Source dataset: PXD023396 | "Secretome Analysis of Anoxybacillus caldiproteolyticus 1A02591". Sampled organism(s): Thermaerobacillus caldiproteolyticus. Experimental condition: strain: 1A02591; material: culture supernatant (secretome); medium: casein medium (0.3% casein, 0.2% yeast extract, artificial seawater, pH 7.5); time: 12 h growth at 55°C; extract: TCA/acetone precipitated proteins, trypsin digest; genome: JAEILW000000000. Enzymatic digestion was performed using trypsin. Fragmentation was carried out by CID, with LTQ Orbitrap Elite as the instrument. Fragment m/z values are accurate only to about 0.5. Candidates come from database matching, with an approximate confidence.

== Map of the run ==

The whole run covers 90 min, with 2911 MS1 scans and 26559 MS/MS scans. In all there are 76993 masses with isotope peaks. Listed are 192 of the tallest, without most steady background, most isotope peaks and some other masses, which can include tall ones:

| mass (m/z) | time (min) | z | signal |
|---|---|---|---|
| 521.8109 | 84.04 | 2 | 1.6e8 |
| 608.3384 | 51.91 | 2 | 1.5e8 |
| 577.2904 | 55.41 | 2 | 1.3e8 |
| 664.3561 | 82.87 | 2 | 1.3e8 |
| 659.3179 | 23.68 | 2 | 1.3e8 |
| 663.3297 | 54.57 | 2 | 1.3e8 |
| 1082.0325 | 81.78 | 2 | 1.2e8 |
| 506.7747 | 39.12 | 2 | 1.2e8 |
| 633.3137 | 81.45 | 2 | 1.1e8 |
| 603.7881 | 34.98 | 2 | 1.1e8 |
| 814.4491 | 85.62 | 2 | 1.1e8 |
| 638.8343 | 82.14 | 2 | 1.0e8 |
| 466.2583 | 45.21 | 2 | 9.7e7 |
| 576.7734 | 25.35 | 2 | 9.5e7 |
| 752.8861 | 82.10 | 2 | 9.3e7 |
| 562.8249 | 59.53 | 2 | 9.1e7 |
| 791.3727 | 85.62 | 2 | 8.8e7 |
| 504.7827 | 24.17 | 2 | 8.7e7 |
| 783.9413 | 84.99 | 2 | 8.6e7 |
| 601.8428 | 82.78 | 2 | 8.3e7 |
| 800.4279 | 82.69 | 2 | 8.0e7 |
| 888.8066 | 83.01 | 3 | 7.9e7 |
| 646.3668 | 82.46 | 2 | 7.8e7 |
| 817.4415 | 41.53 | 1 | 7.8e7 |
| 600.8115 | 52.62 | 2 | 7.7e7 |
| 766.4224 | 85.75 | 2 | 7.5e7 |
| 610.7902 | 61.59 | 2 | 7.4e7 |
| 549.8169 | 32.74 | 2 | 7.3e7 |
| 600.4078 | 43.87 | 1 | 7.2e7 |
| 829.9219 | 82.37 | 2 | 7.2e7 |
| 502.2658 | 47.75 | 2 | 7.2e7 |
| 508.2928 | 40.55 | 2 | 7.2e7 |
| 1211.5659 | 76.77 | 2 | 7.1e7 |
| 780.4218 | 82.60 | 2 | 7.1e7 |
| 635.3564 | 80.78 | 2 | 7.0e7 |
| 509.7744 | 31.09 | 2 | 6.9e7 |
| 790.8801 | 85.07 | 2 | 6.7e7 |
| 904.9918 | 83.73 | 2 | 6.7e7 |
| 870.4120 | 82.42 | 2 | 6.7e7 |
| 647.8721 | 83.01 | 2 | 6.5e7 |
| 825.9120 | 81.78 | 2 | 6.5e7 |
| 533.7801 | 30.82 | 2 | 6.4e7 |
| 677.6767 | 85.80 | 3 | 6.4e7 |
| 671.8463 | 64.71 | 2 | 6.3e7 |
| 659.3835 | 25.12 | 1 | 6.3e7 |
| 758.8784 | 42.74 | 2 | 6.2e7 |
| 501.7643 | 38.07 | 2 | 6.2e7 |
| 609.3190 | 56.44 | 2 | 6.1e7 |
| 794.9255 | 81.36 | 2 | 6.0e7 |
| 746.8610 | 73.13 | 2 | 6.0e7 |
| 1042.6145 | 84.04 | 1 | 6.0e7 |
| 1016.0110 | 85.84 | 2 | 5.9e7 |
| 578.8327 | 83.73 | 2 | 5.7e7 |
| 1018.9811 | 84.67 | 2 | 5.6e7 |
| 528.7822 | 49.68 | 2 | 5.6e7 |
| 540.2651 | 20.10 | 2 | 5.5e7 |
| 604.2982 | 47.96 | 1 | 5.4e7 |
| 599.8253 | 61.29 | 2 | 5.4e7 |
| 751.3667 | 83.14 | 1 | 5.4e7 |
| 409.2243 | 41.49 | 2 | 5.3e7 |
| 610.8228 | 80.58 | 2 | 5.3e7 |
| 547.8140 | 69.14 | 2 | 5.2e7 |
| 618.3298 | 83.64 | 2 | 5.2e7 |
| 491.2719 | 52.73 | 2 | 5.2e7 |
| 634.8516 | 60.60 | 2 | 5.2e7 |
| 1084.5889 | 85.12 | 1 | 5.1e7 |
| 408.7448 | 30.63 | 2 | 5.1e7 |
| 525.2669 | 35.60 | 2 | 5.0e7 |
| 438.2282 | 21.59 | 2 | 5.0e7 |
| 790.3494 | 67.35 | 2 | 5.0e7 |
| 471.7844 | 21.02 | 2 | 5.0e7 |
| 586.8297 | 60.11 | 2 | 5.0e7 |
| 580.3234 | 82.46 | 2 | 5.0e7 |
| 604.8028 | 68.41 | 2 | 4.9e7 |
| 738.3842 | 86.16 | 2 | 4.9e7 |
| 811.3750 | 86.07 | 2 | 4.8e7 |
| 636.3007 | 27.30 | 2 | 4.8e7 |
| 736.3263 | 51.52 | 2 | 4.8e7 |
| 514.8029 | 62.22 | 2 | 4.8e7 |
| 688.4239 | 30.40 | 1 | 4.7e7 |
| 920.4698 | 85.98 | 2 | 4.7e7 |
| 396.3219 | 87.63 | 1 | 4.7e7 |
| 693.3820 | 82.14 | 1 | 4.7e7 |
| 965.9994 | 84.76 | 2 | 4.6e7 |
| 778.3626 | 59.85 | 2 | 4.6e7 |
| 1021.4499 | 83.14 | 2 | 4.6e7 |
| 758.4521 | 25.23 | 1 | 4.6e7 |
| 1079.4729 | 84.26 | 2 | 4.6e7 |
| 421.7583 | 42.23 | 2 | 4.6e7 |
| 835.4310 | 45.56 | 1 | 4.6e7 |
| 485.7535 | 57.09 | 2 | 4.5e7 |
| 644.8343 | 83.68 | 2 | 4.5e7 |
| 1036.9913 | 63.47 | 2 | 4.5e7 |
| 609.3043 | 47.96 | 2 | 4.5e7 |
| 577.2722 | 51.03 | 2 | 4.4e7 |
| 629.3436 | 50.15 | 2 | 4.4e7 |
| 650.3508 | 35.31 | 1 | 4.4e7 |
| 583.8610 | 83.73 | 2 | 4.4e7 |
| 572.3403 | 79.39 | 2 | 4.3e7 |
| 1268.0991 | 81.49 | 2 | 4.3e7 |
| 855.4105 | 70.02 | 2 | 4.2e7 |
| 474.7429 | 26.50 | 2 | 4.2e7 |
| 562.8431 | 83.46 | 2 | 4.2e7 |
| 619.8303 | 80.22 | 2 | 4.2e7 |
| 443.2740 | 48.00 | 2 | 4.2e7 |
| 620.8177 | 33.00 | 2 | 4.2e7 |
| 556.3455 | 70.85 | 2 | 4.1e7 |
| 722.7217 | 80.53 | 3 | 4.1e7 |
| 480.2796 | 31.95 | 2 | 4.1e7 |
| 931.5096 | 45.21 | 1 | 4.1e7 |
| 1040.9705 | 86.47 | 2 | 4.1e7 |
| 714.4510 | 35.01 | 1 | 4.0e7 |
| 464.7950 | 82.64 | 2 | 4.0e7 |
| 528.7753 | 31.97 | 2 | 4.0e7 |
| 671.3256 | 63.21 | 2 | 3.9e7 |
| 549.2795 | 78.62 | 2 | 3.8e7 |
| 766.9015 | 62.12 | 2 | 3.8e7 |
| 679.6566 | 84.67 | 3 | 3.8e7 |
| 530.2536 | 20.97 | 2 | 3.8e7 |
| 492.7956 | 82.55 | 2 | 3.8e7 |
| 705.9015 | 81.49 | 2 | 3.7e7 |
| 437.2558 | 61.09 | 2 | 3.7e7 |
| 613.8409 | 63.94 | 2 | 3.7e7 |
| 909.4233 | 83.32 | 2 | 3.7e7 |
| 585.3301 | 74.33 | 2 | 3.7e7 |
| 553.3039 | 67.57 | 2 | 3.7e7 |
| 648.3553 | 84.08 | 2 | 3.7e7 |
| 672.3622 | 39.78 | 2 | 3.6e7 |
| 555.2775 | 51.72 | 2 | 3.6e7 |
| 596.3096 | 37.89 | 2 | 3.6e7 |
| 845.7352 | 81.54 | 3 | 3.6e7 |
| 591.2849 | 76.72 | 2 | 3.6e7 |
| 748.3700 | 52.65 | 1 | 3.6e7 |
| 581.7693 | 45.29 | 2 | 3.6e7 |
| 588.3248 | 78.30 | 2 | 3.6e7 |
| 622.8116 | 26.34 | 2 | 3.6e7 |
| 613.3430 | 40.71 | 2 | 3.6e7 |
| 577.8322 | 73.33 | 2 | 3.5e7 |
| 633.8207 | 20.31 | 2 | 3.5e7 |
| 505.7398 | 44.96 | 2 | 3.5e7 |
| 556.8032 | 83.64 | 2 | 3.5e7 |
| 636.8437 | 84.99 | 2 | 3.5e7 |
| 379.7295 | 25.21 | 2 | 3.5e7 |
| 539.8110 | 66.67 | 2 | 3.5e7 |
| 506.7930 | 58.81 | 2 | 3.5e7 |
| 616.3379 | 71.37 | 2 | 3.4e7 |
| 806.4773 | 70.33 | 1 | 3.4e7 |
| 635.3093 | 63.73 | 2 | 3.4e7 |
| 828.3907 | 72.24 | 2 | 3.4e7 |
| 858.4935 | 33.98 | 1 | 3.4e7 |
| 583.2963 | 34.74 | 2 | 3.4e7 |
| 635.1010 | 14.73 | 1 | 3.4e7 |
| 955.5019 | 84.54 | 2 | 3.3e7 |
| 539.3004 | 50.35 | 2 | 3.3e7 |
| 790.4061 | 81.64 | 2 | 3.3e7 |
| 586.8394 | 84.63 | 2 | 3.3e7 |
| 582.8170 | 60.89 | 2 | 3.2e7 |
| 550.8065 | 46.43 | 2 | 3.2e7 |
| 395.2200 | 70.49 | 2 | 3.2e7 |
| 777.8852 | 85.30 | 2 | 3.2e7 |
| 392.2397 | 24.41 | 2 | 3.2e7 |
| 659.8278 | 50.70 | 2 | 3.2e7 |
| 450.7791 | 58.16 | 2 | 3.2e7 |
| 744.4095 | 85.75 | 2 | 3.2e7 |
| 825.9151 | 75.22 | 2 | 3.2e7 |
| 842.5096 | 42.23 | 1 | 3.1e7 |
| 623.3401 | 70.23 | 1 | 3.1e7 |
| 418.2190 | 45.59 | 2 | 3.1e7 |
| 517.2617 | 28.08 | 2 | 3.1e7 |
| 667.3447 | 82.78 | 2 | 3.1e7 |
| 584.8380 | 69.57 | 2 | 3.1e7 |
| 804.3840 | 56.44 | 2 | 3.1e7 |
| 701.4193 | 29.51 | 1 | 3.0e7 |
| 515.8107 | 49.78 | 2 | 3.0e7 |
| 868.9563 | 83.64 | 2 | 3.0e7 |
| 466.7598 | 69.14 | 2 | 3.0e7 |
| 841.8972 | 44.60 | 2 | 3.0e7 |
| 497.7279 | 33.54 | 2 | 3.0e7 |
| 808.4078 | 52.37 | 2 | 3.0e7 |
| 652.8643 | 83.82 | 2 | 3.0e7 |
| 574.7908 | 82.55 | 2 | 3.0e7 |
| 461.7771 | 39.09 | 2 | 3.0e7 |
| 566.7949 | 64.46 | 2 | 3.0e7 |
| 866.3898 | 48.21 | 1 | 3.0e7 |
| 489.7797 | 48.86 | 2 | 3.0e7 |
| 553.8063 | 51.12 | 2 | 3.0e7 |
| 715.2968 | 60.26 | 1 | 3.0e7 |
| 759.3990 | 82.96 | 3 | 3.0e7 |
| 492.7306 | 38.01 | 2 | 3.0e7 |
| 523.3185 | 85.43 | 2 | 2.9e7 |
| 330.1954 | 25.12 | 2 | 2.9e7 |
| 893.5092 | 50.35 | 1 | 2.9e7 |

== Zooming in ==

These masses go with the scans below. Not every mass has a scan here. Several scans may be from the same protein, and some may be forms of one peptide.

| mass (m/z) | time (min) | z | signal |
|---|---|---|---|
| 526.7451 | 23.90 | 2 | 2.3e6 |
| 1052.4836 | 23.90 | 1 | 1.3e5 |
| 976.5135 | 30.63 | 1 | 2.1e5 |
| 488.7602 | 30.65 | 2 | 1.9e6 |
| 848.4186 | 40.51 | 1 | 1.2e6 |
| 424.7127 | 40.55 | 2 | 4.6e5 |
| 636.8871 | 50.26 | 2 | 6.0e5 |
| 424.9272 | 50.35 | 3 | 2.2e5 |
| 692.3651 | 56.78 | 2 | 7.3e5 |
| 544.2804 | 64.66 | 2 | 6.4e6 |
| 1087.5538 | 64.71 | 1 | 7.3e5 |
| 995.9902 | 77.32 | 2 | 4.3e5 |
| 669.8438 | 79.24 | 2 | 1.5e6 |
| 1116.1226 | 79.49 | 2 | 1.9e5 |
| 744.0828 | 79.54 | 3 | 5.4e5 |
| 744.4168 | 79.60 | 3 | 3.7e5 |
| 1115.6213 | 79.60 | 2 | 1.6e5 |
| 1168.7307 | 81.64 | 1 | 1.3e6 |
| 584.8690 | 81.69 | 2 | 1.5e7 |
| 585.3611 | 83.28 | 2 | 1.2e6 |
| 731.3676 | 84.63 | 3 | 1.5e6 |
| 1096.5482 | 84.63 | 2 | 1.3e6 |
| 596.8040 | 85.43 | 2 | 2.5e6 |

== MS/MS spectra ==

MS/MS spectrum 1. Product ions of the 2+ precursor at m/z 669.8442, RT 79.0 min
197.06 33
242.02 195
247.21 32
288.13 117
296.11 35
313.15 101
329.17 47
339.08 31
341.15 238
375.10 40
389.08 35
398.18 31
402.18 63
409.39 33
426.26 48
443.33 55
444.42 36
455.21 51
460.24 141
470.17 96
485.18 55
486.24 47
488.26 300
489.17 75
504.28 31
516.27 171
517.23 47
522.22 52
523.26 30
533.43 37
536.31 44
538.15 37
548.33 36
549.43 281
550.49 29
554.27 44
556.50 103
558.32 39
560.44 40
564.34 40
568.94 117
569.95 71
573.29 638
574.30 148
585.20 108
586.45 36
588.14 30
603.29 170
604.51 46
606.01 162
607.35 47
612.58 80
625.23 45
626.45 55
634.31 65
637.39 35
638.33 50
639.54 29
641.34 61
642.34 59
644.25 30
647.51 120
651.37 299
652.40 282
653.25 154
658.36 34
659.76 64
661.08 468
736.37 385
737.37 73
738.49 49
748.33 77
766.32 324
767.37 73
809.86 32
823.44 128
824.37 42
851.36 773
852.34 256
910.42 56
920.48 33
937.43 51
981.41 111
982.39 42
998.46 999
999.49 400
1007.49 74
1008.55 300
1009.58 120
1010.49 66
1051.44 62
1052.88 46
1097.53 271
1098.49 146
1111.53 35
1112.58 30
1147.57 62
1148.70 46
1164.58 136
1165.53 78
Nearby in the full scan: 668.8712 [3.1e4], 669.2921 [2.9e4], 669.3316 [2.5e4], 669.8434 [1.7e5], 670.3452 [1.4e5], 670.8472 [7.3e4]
Call: GAIVFDYGNNIR (99%)
Source protein: Urocanate hydratase (hutU, A0A7W0BZC4, Thermaerobacillus caldiproteolyticus)
Explained peaks:
288.13: y2+
402.18: y3+
516.27: y4+
573.29: y5+
736.37: y6+
851.36: y7+
998.46: y8+
1097.53: y9+
549.43: y9++
606.01: y10++
242.02: b3+
341.15: b4+
488.26: b5+
603.29: b6+
766.32: b7+
823.44: b8+
937.43: b9+
1051.44: b10+
1164.58: b11+
981.41: y8-NH3+
470.17: b5-H2O+
585.20: b6-H2O+
748.33: b7-H2O+
920.48: b9-NH3+
1147.57: b11-NH3+
313.15: a4+
460.24: a5+
661.08: precursor-H2O++
489.17: b5+ M+1
517.23: y4+ M+1
574.30: y5+ M+1
737.37: y6+ M+1
767.37: b7+ M+1
824.37: b8+ M+1
852.34: y7+ M+1
982.39: y8-NH3+ M+1
999.49: y8+ M+1
1098.49: y9+ M+1
1148.70: b11-NH3+ M+1
1165.53: b11+ M+1

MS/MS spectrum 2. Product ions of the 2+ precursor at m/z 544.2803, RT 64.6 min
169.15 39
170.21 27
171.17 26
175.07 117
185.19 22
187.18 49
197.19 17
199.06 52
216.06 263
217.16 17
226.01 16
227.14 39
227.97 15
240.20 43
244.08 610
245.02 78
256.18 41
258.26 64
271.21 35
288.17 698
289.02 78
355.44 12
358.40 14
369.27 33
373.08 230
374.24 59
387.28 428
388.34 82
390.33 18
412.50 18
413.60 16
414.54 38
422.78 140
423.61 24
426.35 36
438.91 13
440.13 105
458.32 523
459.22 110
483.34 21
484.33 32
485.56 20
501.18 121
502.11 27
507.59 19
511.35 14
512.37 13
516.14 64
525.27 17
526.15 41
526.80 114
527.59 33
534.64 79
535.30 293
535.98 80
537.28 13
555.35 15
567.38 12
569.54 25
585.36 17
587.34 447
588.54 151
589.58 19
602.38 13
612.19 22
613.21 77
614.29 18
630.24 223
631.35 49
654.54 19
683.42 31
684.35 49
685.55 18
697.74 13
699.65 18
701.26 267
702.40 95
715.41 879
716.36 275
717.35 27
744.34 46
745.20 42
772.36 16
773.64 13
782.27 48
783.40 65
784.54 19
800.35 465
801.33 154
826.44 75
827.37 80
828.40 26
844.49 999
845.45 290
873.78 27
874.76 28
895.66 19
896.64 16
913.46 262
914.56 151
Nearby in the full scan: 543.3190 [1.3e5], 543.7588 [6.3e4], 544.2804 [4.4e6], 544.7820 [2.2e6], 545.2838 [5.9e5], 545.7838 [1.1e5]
Call: GWEQEAVLR (99%)
Source protein: Urocanate hydratase (hutU, A0A7W0BZC4, Thermaerobacillus caldiproteolyticus)
Explained peaks:
175.07: y1+
288.17: y2+
387.28: y3+
458.32: y4+
587.34: y5+
715.41: y6+
844.49: y7+
422.78: y7++
244.08: b2+
373.08: b3+
501.18: b4+
630.24: b5+
701.26: b6+
800.35: b7+
913.46: b8+
271.21: y2-NH3+
369.27: y3-H2O+
826.44: y7-H2O+
827.37: y7-NH3+
612.19: b5-H2O+
613.21: b5-NH3+
684.35: b6-NH3+
782.27: b7-H2O+
783.40: b7-NH3+
216.06: a2+
535.30: precursor-H2O++
374.24: b3+ M+1
388.34: y3+ M+1
459.22: y4+ M+1
502.11: b4+ M+1
588.54: y5+ M+1
614.29: b5-NH3+ M+1
631.35: b5+ M+1
702.40: b6+ M+1
716.36: y6+ M+1
784.54: b7-NH3+ M+1
801.33: b7+ M+1
828.40: y7-NH3+ M+1
845.45: y7+ M+1
914.56: b8+ M+1

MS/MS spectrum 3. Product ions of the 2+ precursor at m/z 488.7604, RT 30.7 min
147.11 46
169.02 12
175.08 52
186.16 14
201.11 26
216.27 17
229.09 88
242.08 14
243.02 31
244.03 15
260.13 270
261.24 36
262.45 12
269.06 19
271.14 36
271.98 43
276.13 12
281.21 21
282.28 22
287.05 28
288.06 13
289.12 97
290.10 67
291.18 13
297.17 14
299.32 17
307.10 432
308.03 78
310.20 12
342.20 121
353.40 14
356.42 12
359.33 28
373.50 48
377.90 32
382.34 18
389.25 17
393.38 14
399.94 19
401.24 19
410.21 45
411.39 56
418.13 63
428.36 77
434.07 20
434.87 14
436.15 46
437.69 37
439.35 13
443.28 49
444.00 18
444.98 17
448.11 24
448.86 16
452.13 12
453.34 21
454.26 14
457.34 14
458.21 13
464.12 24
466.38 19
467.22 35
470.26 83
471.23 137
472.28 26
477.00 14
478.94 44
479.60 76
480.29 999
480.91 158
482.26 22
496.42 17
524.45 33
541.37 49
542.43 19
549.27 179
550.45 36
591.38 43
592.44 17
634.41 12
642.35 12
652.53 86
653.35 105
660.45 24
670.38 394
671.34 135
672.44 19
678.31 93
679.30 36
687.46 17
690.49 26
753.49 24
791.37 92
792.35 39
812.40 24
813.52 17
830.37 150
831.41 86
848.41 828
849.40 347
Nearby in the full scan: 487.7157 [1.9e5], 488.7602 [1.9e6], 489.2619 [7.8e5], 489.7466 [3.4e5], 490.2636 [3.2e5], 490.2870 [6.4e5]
Call: KGLELEC[Carbamidomethyl]K (99%)
Source protein: Urocanate hydratase (hutU, A0A7W0BZC4, Thermaerobacillus caldiproteolyticus)
Explained peaks:
147.11: y1+
307.10: y2+
436.15: y3+
549.27: y4+
678.31: y5+
791.37: y6+
848.41: y7+
428.36: b4+
541.37: b5+
670.38: b6+
830.37: b7+
289.12: y2-H2O+
418.13: y3-H2O+
281.21: b3-H2O+
282.28: b3-NH3+
410.21: b4-H2O+
653.35: b6-NH3+
812.40: b7-H2O+
542.43: b5+ M+1
550.45: y4+ M+1
671.34: b6+ M+1
679.30: y5+ M+1
792.35: y6+ M+1
849.40: y7+ M+1

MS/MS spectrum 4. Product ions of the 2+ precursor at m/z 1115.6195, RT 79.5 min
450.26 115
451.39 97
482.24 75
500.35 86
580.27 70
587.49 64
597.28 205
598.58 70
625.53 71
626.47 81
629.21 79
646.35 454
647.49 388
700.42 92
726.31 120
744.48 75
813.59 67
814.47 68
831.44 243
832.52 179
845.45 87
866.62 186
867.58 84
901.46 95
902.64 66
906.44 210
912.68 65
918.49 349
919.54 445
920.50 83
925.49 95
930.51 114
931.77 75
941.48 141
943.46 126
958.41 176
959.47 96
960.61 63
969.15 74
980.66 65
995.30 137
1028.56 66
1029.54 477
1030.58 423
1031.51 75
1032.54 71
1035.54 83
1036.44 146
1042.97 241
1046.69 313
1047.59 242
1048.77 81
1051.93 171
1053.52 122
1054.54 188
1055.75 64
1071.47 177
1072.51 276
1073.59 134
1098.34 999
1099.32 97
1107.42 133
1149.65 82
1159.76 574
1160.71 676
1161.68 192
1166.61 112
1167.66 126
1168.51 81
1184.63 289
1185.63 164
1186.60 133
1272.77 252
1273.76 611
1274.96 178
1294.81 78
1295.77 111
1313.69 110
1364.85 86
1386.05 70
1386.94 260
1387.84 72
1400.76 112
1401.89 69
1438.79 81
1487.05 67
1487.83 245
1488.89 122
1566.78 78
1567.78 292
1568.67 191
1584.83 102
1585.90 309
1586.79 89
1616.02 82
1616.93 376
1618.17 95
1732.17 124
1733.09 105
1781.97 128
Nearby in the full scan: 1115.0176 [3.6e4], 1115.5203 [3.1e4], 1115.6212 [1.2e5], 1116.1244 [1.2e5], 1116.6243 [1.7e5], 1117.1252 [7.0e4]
Call: ELEKDETLLIQSGKPVGVFK (99%)
Source protein: Urocanate hydratase (hutU, A0A7W0BZC4, Thermaerobacillus caldiproteolyticus)
Explained peaks:
450.26: y4+
646.35: y6+
831.44: y8+
918.49: y9+
1046.69: y10+
1159.76: y11+
580.27: y11++
1272.77: y12+
1616.02: y15+
500.35: b4+
845.45: b7+
958.41: b8+
1071.47: b9+
1184.63: b10+
1584.83: b14+
919.54: b17++
969.15: b18++
813.59: y8-H2O+
814.47: y8-NH3+
901.46: y9-NH3+
1028.56: y10-H2O+
1029.54: y10-NH3+
482.24: b4-H2O+
597.28: b5-H2O+
726.31: b6-H2O+
941.48: b8-NH3+
1053.52: b9-H2O+
1054.54: b9-NH3+
1166.61: b10-H2O+
1167.66: b10-NH3+
1294.81: b11-H2O+
1438.79: b13-H2O+
1566.78: b14-H2O+
1567.78: b14-NH3+
930.51: a8+
902.64: y9-NH3+ M+1
959.47: b8+ M+1
1047.59: y10+ M+1
1168.51: b10-NH3+ M+1
1185.63: b10+ M+1
1568.67: b14-NH3+ M+1

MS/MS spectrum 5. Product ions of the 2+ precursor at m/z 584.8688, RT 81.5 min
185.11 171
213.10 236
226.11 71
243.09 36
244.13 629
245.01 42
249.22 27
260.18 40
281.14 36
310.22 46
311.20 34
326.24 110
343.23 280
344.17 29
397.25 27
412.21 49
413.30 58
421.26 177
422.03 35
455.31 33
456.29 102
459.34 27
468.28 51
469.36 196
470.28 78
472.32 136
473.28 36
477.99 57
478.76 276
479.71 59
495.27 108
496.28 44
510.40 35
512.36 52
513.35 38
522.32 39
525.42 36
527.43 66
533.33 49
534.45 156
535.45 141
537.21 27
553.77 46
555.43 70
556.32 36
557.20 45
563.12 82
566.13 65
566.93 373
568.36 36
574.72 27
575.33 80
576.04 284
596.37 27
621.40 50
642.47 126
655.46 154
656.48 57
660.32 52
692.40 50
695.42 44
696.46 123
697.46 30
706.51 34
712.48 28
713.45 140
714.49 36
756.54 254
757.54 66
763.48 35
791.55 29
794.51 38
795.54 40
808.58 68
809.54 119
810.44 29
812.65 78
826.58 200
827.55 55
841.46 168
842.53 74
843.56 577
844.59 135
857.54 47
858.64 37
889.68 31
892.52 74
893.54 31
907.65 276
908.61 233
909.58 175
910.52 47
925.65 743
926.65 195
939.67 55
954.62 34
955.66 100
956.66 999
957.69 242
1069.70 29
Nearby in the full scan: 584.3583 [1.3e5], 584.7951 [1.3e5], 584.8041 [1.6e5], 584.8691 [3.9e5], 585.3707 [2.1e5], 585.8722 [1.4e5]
Call: VLLSNSVLVPK (99%)
Source protein: Urocanate hydratase (hutU, A0A7W0BZC4, Thermaerobacillus caldiproteolyticus)
Explained peaks:
244.13: y2+
343.23: y3+
456.29: y4+
555.43: y5+
642.47: y6+
756.54: y7+
843.56: y8+
956.66: y9+
478.76: y9++
1069.70: y10+
213.10: b2+
413.30: b4+
527.43: b5+
713.45: b7+
826.58: b8+
925.65: b9+
510.40: b5-NH3+
596.37: b6-H2O+
695.42: b7-H2O+
696.46: b7-NH3+
808.58: b8-H2O+
809.54: b8-NH3+
907.65: b9-H2O+
185.11: a2+
326.24: b3+ or y3-NH3+
576.04: precursor-H2O++
697.46: b7-NH3+ M+1
714.49: b7+ M+1
757.54: y7+ M+1
810.44: b8-NH3+ M+1
827.55: b8+ M+1
844.59: y8+ M+1
926.65: b9+ M+1
957.69: y9+ M+1

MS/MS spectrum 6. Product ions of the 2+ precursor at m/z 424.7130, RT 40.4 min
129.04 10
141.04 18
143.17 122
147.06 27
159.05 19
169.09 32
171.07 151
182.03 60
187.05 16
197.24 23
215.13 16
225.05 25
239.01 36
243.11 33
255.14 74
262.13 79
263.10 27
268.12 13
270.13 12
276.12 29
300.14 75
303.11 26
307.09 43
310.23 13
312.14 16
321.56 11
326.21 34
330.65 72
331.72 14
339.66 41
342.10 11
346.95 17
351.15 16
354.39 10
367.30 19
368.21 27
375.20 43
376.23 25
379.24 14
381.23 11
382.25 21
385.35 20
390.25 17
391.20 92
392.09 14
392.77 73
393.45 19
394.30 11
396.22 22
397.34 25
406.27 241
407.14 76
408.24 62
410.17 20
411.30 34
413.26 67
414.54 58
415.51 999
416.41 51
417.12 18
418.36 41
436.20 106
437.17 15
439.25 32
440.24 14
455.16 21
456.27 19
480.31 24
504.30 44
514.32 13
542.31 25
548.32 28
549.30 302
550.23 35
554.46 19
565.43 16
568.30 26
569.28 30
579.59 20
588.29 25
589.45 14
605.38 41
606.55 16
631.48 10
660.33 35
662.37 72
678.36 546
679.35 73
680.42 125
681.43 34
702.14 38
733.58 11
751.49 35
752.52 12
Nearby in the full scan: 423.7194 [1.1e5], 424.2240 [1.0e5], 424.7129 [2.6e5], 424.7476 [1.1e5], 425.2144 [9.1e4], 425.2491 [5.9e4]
Against scan 3, this peptide measures about 128.09 Da lighter. Recurring here: scan 3's y1+, y2+, y3+, y4+ and y5+. Moved by the same mass: that scan's b4+ to 300.14 (b3+ here), b5+ to 413.26 (b4+ here), b6+ to 542.31 (b5+ here).
Call: GLELEC[Carbamidomethyl]K (99%)
Source protein: Urocanate hydratase (hutU, A0A7W0BZC4, Thermaerobacillus caldiproteolyticus)
Explained peaks:
147.06: y1+
307.09: y2+
436.20: y3+
549.30: y4+
678.36: y5+
171.07: b2+
300.14: b3+
413.26: b4+
542.31: b5+
660.33: y5-H2O+
143.17: a2+
415.51: precursor-H2O++
437.17: y3+ M+1
550.23: y4+ M+1
679.35: y5+ M+1

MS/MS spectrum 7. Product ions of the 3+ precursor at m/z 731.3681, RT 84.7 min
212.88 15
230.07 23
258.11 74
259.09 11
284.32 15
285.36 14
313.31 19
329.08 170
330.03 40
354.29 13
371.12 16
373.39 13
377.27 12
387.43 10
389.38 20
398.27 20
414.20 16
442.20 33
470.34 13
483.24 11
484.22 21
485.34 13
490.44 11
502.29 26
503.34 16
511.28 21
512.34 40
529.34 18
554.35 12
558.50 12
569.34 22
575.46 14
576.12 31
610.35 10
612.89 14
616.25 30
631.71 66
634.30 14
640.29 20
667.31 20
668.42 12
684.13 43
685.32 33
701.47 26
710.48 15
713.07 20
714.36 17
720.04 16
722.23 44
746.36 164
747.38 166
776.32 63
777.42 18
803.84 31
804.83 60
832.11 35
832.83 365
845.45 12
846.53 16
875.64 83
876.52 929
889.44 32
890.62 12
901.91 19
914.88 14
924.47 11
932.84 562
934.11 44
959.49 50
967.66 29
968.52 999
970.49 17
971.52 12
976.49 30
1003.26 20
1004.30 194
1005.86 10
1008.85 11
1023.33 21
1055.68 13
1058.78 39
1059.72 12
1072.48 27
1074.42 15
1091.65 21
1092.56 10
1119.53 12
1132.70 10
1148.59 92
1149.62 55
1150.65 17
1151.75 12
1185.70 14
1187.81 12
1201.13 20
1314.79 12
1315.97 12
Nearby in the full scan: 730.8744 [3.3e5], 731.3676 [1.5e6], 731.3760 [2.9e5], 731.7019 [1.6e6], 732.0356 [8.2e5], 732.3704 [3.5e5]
Call: WAALSGDPEDIYRTDELIK (99%)
Source protein: Urocanate hydratase (hutU, A0A7W0BZC4, Thermaerobacillus caldiproteolyticus)
Explained peaks:
502.29: y4+
576.12: y9++
746.36: y12++
803.84: y13++
832.83: y14++
875.64: y15++
932.84: y16++
258.11: b2+
329.08: b3+
442.20: b4+
484.22: y4-H2O+
511.28: b5-H2O+
230.07: a2+

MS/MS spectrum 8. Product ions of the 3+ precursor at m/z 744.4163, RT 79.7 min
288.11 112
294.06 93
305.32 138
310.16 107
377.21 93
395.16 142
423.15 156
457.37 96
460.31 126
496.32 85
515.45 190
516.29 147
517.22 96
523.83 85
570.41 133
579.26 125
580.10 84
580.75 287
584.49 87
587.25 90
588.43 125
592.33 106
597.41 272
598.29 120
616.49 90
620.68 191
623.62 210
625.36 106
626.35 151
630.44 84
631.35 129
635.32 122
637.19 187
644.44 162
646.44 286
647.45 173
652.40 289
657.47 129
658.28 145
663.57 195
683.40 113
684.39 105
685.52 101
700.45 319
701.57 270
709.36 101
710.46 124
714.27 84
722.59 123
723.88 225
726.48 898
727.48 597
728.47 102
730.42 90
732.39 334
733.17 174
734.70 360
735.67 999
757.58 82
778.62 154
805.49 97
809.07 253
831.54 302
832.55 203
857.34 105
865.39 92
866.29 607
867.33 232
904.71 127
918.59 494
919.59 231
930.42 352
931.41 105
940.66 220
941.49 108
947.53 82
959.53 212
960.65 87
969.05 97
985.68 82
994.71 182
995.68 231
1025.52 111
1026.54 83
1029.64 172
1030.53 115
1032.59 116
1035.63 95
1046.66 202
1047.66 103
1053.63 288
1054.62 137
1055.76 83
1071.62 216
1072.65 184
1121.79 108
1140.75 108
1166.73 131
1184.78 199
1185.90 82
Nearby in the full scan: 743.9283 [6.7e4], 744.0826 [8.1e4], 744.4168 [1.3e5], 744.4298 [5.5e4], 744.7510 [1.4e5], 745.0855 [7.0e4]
Call: ELEKDETLLIQSGKPVGVFK selected as M+1 (99%)
Source protein: Urocanate hydratase (hutU, A0A7W0BZC4, Thermaerobacillus caldiproteolyticus)
Explained peaks:
294.06: y2+
646.44: y6+
831.54: y8+
918.59: y9+
1046.66: y10+
523.83: y10++
637.19: y12++
866.29: y16++
930.42: y17++
994.71: y18++
1071.62: b9+
1184.78: b10+
700.45: b12++
969.05: b18++
726.48: b6-H2O+
1053.63: b9-H2O+
832.55: y8+ M+1
1047.66: y10+ M+1
1054.62: b9-H2O+ M+1
1072.65: b9+ M+1
1185.90: b10+ M+1

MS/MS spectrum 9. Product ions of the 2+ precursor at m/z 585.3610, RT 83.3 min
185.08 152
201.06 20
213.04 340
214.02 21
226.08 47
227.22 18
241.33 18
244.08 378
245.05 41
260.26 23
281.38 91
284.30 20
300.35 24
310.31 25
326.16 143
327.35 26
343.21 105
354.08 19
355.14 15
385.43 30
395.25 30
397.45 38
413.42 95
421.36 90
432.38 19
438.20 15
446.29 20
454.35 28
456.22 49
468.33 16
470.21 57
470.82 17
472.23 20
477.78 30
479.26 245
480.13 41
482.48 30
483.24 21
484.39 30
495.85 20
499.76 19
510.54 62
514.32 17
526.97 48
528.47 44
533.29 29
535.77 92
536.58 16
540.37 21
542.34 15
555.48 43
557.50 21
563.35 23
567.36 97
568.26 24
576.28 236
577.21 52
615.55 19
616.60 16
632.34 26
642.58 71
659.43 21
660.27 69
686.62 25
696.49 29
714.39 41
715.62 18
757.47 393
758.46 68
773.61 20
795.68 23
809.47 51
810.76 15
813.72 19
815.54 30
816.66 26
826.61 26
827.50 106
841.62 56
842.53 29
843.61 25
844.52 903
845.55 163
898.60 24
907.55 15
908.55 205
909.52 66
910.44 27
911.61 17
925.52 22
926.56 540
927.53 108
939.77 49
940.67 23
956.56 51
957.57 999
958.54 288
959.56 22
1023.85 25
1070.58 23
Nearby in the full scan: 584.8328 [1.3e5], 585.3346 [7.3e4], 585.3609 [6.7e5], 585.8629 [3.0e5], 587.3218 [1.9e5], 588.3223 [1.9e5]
Relative to scan 5, the neutral mass is about 0.98 Da heavier. Shared peaks include scan 5's b2+, b4+, y2+, y3+ and y5+.
Call: VLLSN[Deamidated]SVLVPK (99%)
Source protein: Urocanate hydratase (hutU, A0A7W0BZC4, Thermaerobacillus caldiproteolyticus)
Explained peaks:
244.08: y2+
343.21: y3+
555.48: y5+
757.47: y7+
844.52: y8+
957.57: y9+
479.26: y9++
1070.58: y10+
535.77: y10++
213.04: b2+
326.16: b3+
413.42: b4+
714.39: b7+
827.50: b8+
926.56: b9+
395.25: b4-H2O+
696.49: b7-H2O+
809.47: b8-H2O+
908.55: b9-H2O+
185.08: a2+
898.60: a9+
576.28: precursor-H2O++
758.46: y7+ M+1
845.55: y8+ M+1
927.53: b9+ M+1
958.54: y9+ M+1

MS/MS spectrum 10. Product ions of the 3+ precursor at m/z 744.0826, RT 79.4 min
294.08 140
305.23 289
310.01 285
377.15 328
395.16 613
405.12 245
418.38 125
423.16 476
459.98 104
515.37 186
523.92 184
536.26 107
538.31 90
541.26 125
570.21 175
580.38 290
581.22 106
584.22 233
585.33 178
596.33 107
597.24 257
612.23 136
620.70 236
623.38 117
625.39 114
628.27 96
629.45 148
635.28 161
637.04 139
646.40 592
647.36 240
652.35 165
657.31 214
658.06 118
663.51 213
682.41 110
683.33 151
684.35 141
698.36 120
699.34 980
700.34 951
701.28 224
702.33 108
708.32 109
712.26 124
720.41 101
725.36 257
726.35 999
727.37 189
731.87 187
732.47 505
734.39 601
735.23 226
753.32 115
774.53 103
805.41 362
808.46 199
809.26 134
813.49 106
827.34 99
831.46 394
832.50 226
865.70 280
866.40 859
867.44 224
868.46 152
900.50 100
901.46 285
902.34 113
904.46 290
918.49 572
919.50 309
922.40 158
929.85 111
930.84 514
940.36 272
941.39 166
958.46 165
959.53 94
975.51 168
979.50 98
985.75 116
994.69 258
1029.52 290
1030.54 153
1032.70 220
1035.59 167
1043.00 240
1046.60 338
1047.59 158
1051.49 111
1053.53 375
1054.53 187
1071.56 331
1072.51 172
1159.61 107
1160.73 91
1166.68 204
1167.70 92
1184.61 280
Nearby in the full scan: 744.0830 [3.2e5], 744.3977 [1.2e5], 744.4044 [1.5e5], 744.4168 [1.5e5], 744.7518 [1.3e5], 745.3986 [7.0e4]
The same neutral mass as scan 4, in a different charge state and at about the same time. Recurring here: that scan's b9+, b10+, y6+, y8+, y9+, y10+, y11+ and y11++.
Call: ELEKDETLLIQSGKPVGVFK (99%)
Source protein: Urocanate hydratase (hutU, A0A7W0BZC4, Thermaerobacillus caldiproteolyticus)
Explained peaks:
646.40: y6+
774.53: y7+
831.46: y8+
918.49: y9+
1046.60: y10+
523.92: y10++
1159.61: y11+
580.38: y11++
637.04: y12++
808.46: y15++
866.40: y16++
994.69: y18++
423.16: b7++
958.46: b8+
1071.56: b9+
536.26: b9++
1184.61: b10+
813.49: y8-H2O+
900.50: y9-H2O+
726.35: b6-H2O+
827.34: b7-H2O+
1053.53: b9-H2O+
1166.68: b10-H2O+
647.36: y6+ M+1
727.37: b6-H2O+ M+1
832.50: y8+ M+1
959.53: b8+ M+1
1047.59: y10+ M+1
1072.51: b9+ M+1
1160.73: y11+ M+1
1167.70: b10-H2O+ M+1

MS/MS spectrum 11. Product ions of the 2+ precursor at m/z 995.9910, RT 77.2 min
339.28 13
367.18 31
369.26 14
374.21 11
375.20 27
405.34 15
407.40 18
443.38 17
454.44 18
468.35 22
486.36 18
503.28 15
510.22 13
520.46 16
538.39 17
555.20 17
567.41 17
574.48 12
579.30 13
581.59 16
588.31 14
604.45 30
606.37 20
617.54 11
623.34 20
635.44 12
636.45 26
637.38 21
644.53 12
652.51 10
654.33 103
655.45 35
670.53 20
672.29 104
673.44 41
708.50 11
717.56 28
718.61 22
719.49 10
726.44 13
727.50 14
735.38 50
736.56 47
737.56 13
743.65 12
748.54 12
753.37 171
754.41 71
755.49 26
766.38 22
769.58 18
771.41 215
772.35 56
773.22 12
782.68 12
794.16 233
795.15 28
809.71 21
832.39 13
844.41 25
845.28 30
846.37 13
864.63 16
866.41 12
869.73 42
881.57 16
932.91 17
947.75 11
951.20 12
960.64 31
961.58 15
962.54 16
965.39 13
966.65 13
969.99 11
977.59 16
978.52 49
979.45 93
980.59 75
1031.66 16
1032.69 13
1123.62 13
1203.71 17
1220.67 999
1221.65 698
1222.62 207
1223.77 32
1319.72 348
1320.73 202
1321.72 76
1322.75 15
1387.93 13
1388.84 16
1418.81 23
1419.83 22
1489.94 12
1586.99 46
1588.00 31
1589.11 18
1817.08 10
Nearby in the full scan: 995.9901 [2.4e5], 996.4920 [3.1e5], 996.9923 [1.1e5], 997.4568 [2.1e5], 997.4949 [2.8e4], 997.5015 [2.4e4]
Call: SSETPAVVPYNELTEAQR (99%)
Source protein: Uncharacterized protein (HNR31_002351, A0A7W0C0F4, Thermaerobacillus caldiproteolyticus)
Explained peaks:
604.45: y5+
717.56: y6+
960.64: y8+
1220.67: y10+
1319.72: y11+
1418.81: y12+
1586.99: y14+
794.16: y14++
844.41: y15++
672.29: b7+
771.41: b8+
654.33: b7-H2O+
753.37: b8-H2O+
655.45: b7-H2O+ M+1
673.44: b7+ M+1
772.35: b8+ M+1
961.58: y8+ M+1
1221.65: y10+ M+1
1320.73: y11+ M+1
1419.83: y12+ M+1
1588.00: y14+ M+1

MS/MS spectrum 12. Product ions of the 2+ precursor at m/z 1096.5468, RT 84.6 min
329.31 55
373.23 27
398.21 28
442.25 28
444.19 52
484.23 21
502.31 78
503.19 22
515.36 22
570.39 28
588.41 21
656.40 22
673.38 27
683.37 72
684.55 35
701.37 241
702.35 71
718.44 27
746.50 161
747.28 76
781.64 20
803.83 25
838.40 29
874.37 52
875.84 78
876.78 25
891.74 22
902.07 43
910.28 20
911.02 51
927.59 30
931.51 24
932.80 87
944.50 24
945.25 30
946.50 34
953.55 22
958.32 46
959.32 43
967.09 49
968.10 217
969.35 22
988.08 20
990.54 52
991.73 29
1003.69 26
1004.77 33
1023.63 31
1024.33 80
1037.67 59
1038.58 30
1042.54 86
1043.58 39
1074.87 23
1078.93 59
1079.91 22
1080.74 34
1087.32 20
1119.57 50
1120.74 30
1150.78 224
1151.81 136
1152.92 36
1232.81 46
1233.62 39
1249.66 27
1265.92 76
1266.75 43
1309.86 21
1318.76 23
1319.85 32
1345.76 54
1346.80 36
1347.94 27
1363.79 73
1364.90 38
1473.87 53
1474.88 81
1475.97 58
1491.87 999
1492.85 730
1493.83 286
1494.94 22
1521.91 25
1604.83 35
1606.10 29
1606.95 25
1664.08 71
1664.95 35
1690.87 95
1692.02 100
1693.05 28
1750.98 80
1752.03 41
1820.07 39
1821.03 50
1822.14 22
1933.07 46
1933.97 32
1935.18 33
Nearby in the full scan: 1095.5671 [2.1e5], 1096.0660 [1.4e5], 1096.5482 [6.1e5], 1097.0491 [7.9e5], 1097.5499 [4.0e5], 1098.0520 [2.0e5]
The same neutral mass as scan 7, in a different charge state and at about the same time. Recurring here: scan 7's b3+, b4+, y4+, y12++ and y16++.
Call: WAALSGDPEDIYRTDELIK (99%)
Source protein: Urocanate hydratase (hutU, A0A7W0BZC4, Thermaerobacillus caldiproteolyticus)
Explained peaks:
502.31: y4+
718.44: y6+
1037.67: y8+
1150.78: y9+
1265.92: y10+
1491.87: y12+
746.50: y12++
1750.98: y15+
932.80: y16++
968.10: y17++
1003.69: y18++
329.31: b3+
442.25: b4+
701.37: b7+
927.59: b9+
1042.54: b10+
1318.76: b12+
1690.87: b15+
1933.07: b17+
1473.87: y12-H2O+
683.37: b7-H2O+
673.38: a7+
1474.88: b13+ or y12-NH3+
503.19: y4+ M+1
684.55: b7-H2O+ M+1
702.35: b7+ M+1
1038.58: y8+ M+1
1043.58: b10+ M+1
1151.81: y9+ M+1
1266.75: y10+ M+1
1492.85: y12+ M+1
1692.02: b15+ M+1
1752.03: y15+ M+1
1933.97: b17+ M+1

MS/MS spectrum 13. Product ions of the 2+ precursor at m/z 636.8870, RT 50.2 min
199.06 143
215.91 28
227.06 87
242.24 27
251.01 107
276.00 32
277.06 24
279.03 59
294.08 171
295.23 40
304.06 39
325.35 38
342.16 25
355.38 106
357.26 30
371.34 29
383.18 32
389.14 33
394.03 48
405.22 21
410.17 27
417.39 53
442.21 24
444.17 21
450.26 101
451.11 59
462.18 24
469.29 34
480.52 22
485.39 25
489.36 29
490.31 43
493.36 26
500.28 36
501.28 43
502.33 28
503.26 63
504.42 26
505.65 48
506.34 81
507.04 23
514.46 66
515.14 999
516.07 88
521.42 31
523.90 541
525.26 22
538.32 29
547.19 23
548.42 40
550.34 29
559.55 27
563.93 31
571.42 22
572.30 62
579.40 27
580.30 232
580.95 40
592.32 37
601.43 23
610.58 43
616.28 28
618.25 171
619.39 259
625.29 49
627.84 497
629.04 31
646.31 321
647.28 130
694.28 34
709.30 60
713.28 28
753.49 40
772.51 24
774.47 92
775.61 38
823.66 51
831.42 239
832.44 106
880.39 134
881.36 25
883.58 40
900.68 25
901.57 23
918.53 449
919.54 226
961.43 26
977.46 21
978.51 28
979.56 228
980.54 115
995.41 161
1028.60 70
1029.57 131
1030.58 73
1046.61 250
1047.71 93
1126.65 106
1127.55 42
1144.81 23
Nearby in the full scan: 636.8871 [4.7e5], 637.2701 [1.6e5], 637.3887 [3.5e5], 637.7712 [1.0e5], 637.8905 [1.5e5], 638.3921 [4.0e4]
Against scan 4, this peptide measures about 957.46 Da lighter. The peaks in common include scan 4's y4+, y6+, y8+, y9+, y10+ and y11++. Shifted by that mass: scan 4's b10+ to 227.06 (b2+ here).
Call: LIQSGKPVGVFK (99%)
Source protein: Urocanate hydratase (hutU, A0A7W0BZC4, Thermaerobacillus caldiproteolyticus)
Explained peaks:
294.08: y2+
450.26: y4+
646.31: y6+
774.47: y7+
831.42: y8+
918.53: y9+
1046.61: y10+
523.90: y10++
580.30: y11++
227.06: b2+
355.38: b3+
442.21: b4+
880.39: b9+
979.56: b10+
1126.65: b11+
1028.60: y10-H2O+
1029.57: y10-NH3+
199.06: a2+
627.84: precursor-H2O++
647.28: y6+ M+1
775.61: y7+ M+1
832.44: y8+ M+1
881.36: b9+ M+1
919.54: y9+ M+1
980.54: b10+ M+1
1030.58: y10-NH3+ M+1
1047.71: y10+ M+1
1127.55: b11+ M+1

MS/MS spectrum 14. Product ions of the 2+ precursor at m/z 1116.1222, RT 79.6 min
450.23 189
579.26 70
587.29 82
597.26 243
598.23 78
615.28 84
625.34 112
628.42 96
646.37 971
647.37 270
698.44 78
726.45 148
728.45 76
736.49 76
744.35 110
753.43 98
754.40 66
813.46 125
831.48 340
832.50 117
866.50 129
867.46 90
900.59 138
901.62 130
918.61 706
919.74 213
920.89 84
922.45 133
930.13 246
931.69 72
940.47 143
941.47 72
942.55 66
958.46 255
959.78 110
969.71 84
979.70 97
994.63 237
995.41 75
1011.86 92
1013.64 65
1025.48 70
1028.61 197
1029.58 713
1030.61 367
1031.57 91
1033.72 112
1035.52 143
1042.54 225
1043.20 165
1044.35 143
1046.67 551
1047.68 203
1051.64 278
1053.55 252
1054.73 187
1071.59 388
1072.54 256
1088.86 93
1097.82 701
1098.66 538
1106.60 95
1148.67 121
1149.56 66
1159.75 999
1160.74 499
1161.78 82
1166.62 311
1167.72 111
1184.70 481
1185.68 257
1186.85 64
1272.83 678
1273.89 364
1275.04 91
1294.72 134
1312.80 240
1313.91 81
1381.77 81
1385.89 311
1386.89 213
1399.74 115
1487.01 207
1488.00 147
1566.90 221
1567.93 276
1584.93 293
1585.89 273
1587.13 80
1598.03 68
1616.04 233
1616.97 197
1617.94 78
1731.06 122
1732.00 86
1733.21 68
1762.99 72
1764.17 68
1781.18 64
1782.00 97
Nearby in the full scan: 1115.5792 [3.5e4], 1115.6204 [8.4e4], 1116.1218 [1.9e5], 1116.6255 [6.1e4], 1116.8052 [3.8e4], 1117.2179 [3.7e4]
Call: ELEKDETLLIQSGKPVGVFK selected as M+1 (99%)
Source protein: Urocanate hydratase (hutU, A0A7W0BZC4, Thermaerobacillus caldiproteolyticus)
Explained peaks:
450.23: y4+
646.37: y6+
831.48: y8+
918.61: y9+
1046.67: y10+
1159.75: y11+
1272.83: y12+
1385.89: y13+
1487.01: y14+
1616.04: y15+
1731.06: y16+
930.13: y17++
994.63: y18++
615.28: b5+
744.35: b6+
958.46: b8+
1071.59: b9+
1184.70: b10+
1312.80: b11+
1399.74: b12+
1584.93: b14+
1781.18: b16+
628.42: y6-H2O+
813.46: y8-H2O+
900.59: y9-H2O+
1028.61: y10-H2O+
1029.58: y10-NH3+
1598.03: y15-H2O+
597.26: b5-H2O+
726.45: b6-H2O+
940.47: b8-H2O+
1053.55: b9-H2O+
1166.62: b10-H2O+
1294.72: b11-H2O+
1381.77: b12-H2O+
1566.90: b14-H2O+
1567.93: b14-NH3+
1762.99: b16-H2O+
587.29: a5+
1106.60: precursor-H2O++
647.37: y6+ M+1
832.50: y8+ M+1
919.74: y9+ M+1
1030.61: y10-NH3+ M+1
1047.68: y10+ M+1
1054.73: b9-H2O+ M+1
1072.54: b9+ M+1
1160.74: y11+ M+1
1167.72: b10-H2O+ M+1
1185.68: b10+ M+1
1273.89: y12+ M+1
1313.91: b11+ M+1
1386.89: y13+ M+1
1488.00: y14+ M+1
1585.89: b14+ M+1
1616.97: y15+ M+1
1732.00: y16+ M+1
1764.17: b16-H2O+ M+1

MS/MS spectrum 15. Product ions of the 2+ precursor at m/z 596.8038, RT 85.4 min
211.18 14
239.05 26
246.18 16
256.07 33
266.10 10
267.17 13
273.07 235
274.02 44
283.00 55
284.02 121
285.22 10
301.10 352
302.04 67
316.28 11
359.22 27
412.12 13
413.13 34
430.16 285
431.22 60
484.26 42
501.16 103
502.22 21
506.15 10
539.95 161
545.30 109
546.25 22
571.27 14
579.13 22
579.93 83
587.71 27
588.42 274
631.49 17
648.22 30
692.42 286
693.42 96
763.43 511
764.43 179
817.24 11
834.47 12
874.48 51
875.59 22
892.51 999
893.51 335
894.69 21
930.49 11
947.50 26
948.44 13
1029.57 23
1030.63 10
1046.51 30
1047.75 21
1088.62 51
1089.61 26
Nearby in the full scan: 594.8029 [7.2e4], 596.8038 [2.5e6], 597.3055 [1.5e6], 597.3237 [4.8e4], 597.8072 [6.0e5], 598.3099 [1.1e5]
Call: NWEAFDAIVK (99%)
Source protein: Urocanate hydratase (hutU, A0A7W0BZC4, Thermaerobacillus caldiproteolyticus)
Explained peaks:
246.18: y2+
359.22: y3+
545.30: y5+
692.42: y6+
763.43: y7+
892.51: y8+
539.95: y9++
301.10: b2+
430.16: b3+
501.16: b4+
648.22: b5+
947.50: b8+
1046.51: b9+
874.48: y8-H2O+
283.00: b2-H2O+
284.02: b2-NH3+
412.12: b3-H2O+
413.13: b3-NH3+
484.26: b4-NH3+
1029.57: b9-NH3+
273.07: a2+ or y5++
587.71: precursor-H2O++
431.22: b3+ M+1
502.22: b4+ M+1
546.25: y5+ M+1
693.42: y6+ M+1
764.43: y7+ M+1
875.59: y8-H2O+ M+1
893.51: y8+ M+1
948.44: b8+ M+1
1030.63: b9-NH3+ M+1

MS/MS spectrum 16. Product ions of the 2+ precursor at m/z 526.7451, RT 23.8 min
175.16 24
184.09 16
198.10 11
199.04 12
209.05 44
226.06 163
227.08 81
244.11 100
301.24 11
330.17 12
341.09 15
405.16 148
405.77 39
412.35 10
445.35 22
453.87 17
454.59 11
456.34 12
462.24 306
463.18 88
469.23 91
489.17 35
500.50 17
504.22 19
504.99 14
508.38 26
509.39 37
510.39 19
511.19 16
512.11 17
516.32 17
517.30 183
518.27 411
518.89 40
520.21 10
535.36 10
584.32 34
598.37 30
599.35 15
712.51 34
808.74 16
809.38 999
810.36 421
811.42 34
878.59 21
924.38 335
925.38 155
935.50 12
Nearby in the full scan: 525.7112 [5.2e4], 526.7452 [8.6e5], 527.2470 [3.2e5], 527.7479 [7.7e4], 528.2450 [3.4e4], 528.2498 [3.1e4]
Call: KDPNEYMR (99%)
Source protein: Urocanate hydratase (hutU, A0A7W0BZC4, Thermaerobacillus caldiproteolyticus)
Explained peaks:
175.16: y1+
469.23: y3+
598.37: y4+
712.51: y5+
809.38: y6+
405.16: y6++
924.38: y7+
244.11: b2+
584.32: b5+
878.59: b7+
226.06: b2-H2O+
599.35: y4+ M+1
810.36: y6+ M+1
925.38: y7+ M+1

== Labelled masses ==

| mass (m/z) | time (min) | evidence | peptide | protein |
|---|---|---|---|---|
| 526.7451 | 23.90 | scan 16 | KDPNEYMR | hutU |
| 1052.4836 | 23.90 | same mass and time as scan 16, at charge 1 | KDPNEYMR | hutU |
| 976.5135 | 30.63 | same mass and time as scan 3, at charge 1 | KGLELEC[Carbamidomethyl]K | hutU |
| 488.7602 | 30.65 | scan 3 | KGLELEC[Carbamidomethyl]K | hutU |
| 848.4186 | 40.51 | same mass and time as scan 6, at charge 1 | GLELEC[Carbamidomethyl]K | hutU |
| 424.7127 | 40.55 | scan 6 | GLELEC[Carbamidomethyl]K | hutU |
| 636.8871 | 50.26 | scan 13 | LIQSGKPVGVFK | hutU |
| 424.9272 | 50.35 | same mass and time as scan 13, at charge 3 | LIQSGKPVGVFK | hutU |
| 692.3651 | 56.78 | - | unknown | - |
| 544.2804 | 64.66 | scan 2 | GWEQEAVLR | hutU |
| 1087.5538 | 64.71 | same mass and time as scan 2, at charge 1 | GWEQEAVLR | hutU |
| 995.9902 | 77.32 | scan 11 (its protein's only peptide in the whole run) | SSETPAVVPYNELTEAQR | Uncharacterized protein (A0A7W0C0F4) (rests on one peptide) |
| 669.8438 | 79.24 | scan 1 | GAIVFDYGNNIR | hutU |
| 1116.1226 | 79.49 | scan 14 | ELEKDETLLIQSGKPVGVFK selected as M+1 | hutU |
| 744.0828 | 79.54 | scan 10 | ELEKDETLLIQSGKPVGVFK | hutU |
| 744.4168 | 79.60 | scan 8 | ELEKDETLLIQSGKPVGVFK selected as M+1 | hutU |
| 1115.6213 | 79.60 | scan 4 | ELEKDETLLIQSGKPVGVFK | hutU |
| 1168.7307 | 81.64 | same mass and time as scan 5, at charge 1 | VLLSNSVLVPK | hutU |
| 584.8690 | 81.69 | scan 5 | VLLSNSVLVPK | hutU |
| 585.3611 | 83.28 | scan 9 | VLLSN[Deamidated]SVLVPK | hutU |
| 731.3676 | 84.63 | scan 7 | WAALSGDPEDIYRTDELIK | hutU |
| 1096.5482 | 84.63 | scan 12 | WAALSGDPEDIYRTDELIK | hutU |
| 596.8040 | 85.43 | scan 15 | NWEAFDAIVK | hutU |

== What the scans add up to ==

- Scans 1, 2, 3, 4, 5, 6, 7, 8, 9, 10, 12, 13, 14, 15 and 16: 10 peptides of Urocanate hydratase (hutU, A0A7W0BZC4, Thermaerobacillus caldiproteolyticus). These scans cover residues 14-30, 59-68, 72-91, 99-109, 288-295, 315-326 and 361-379 of its 558 residues.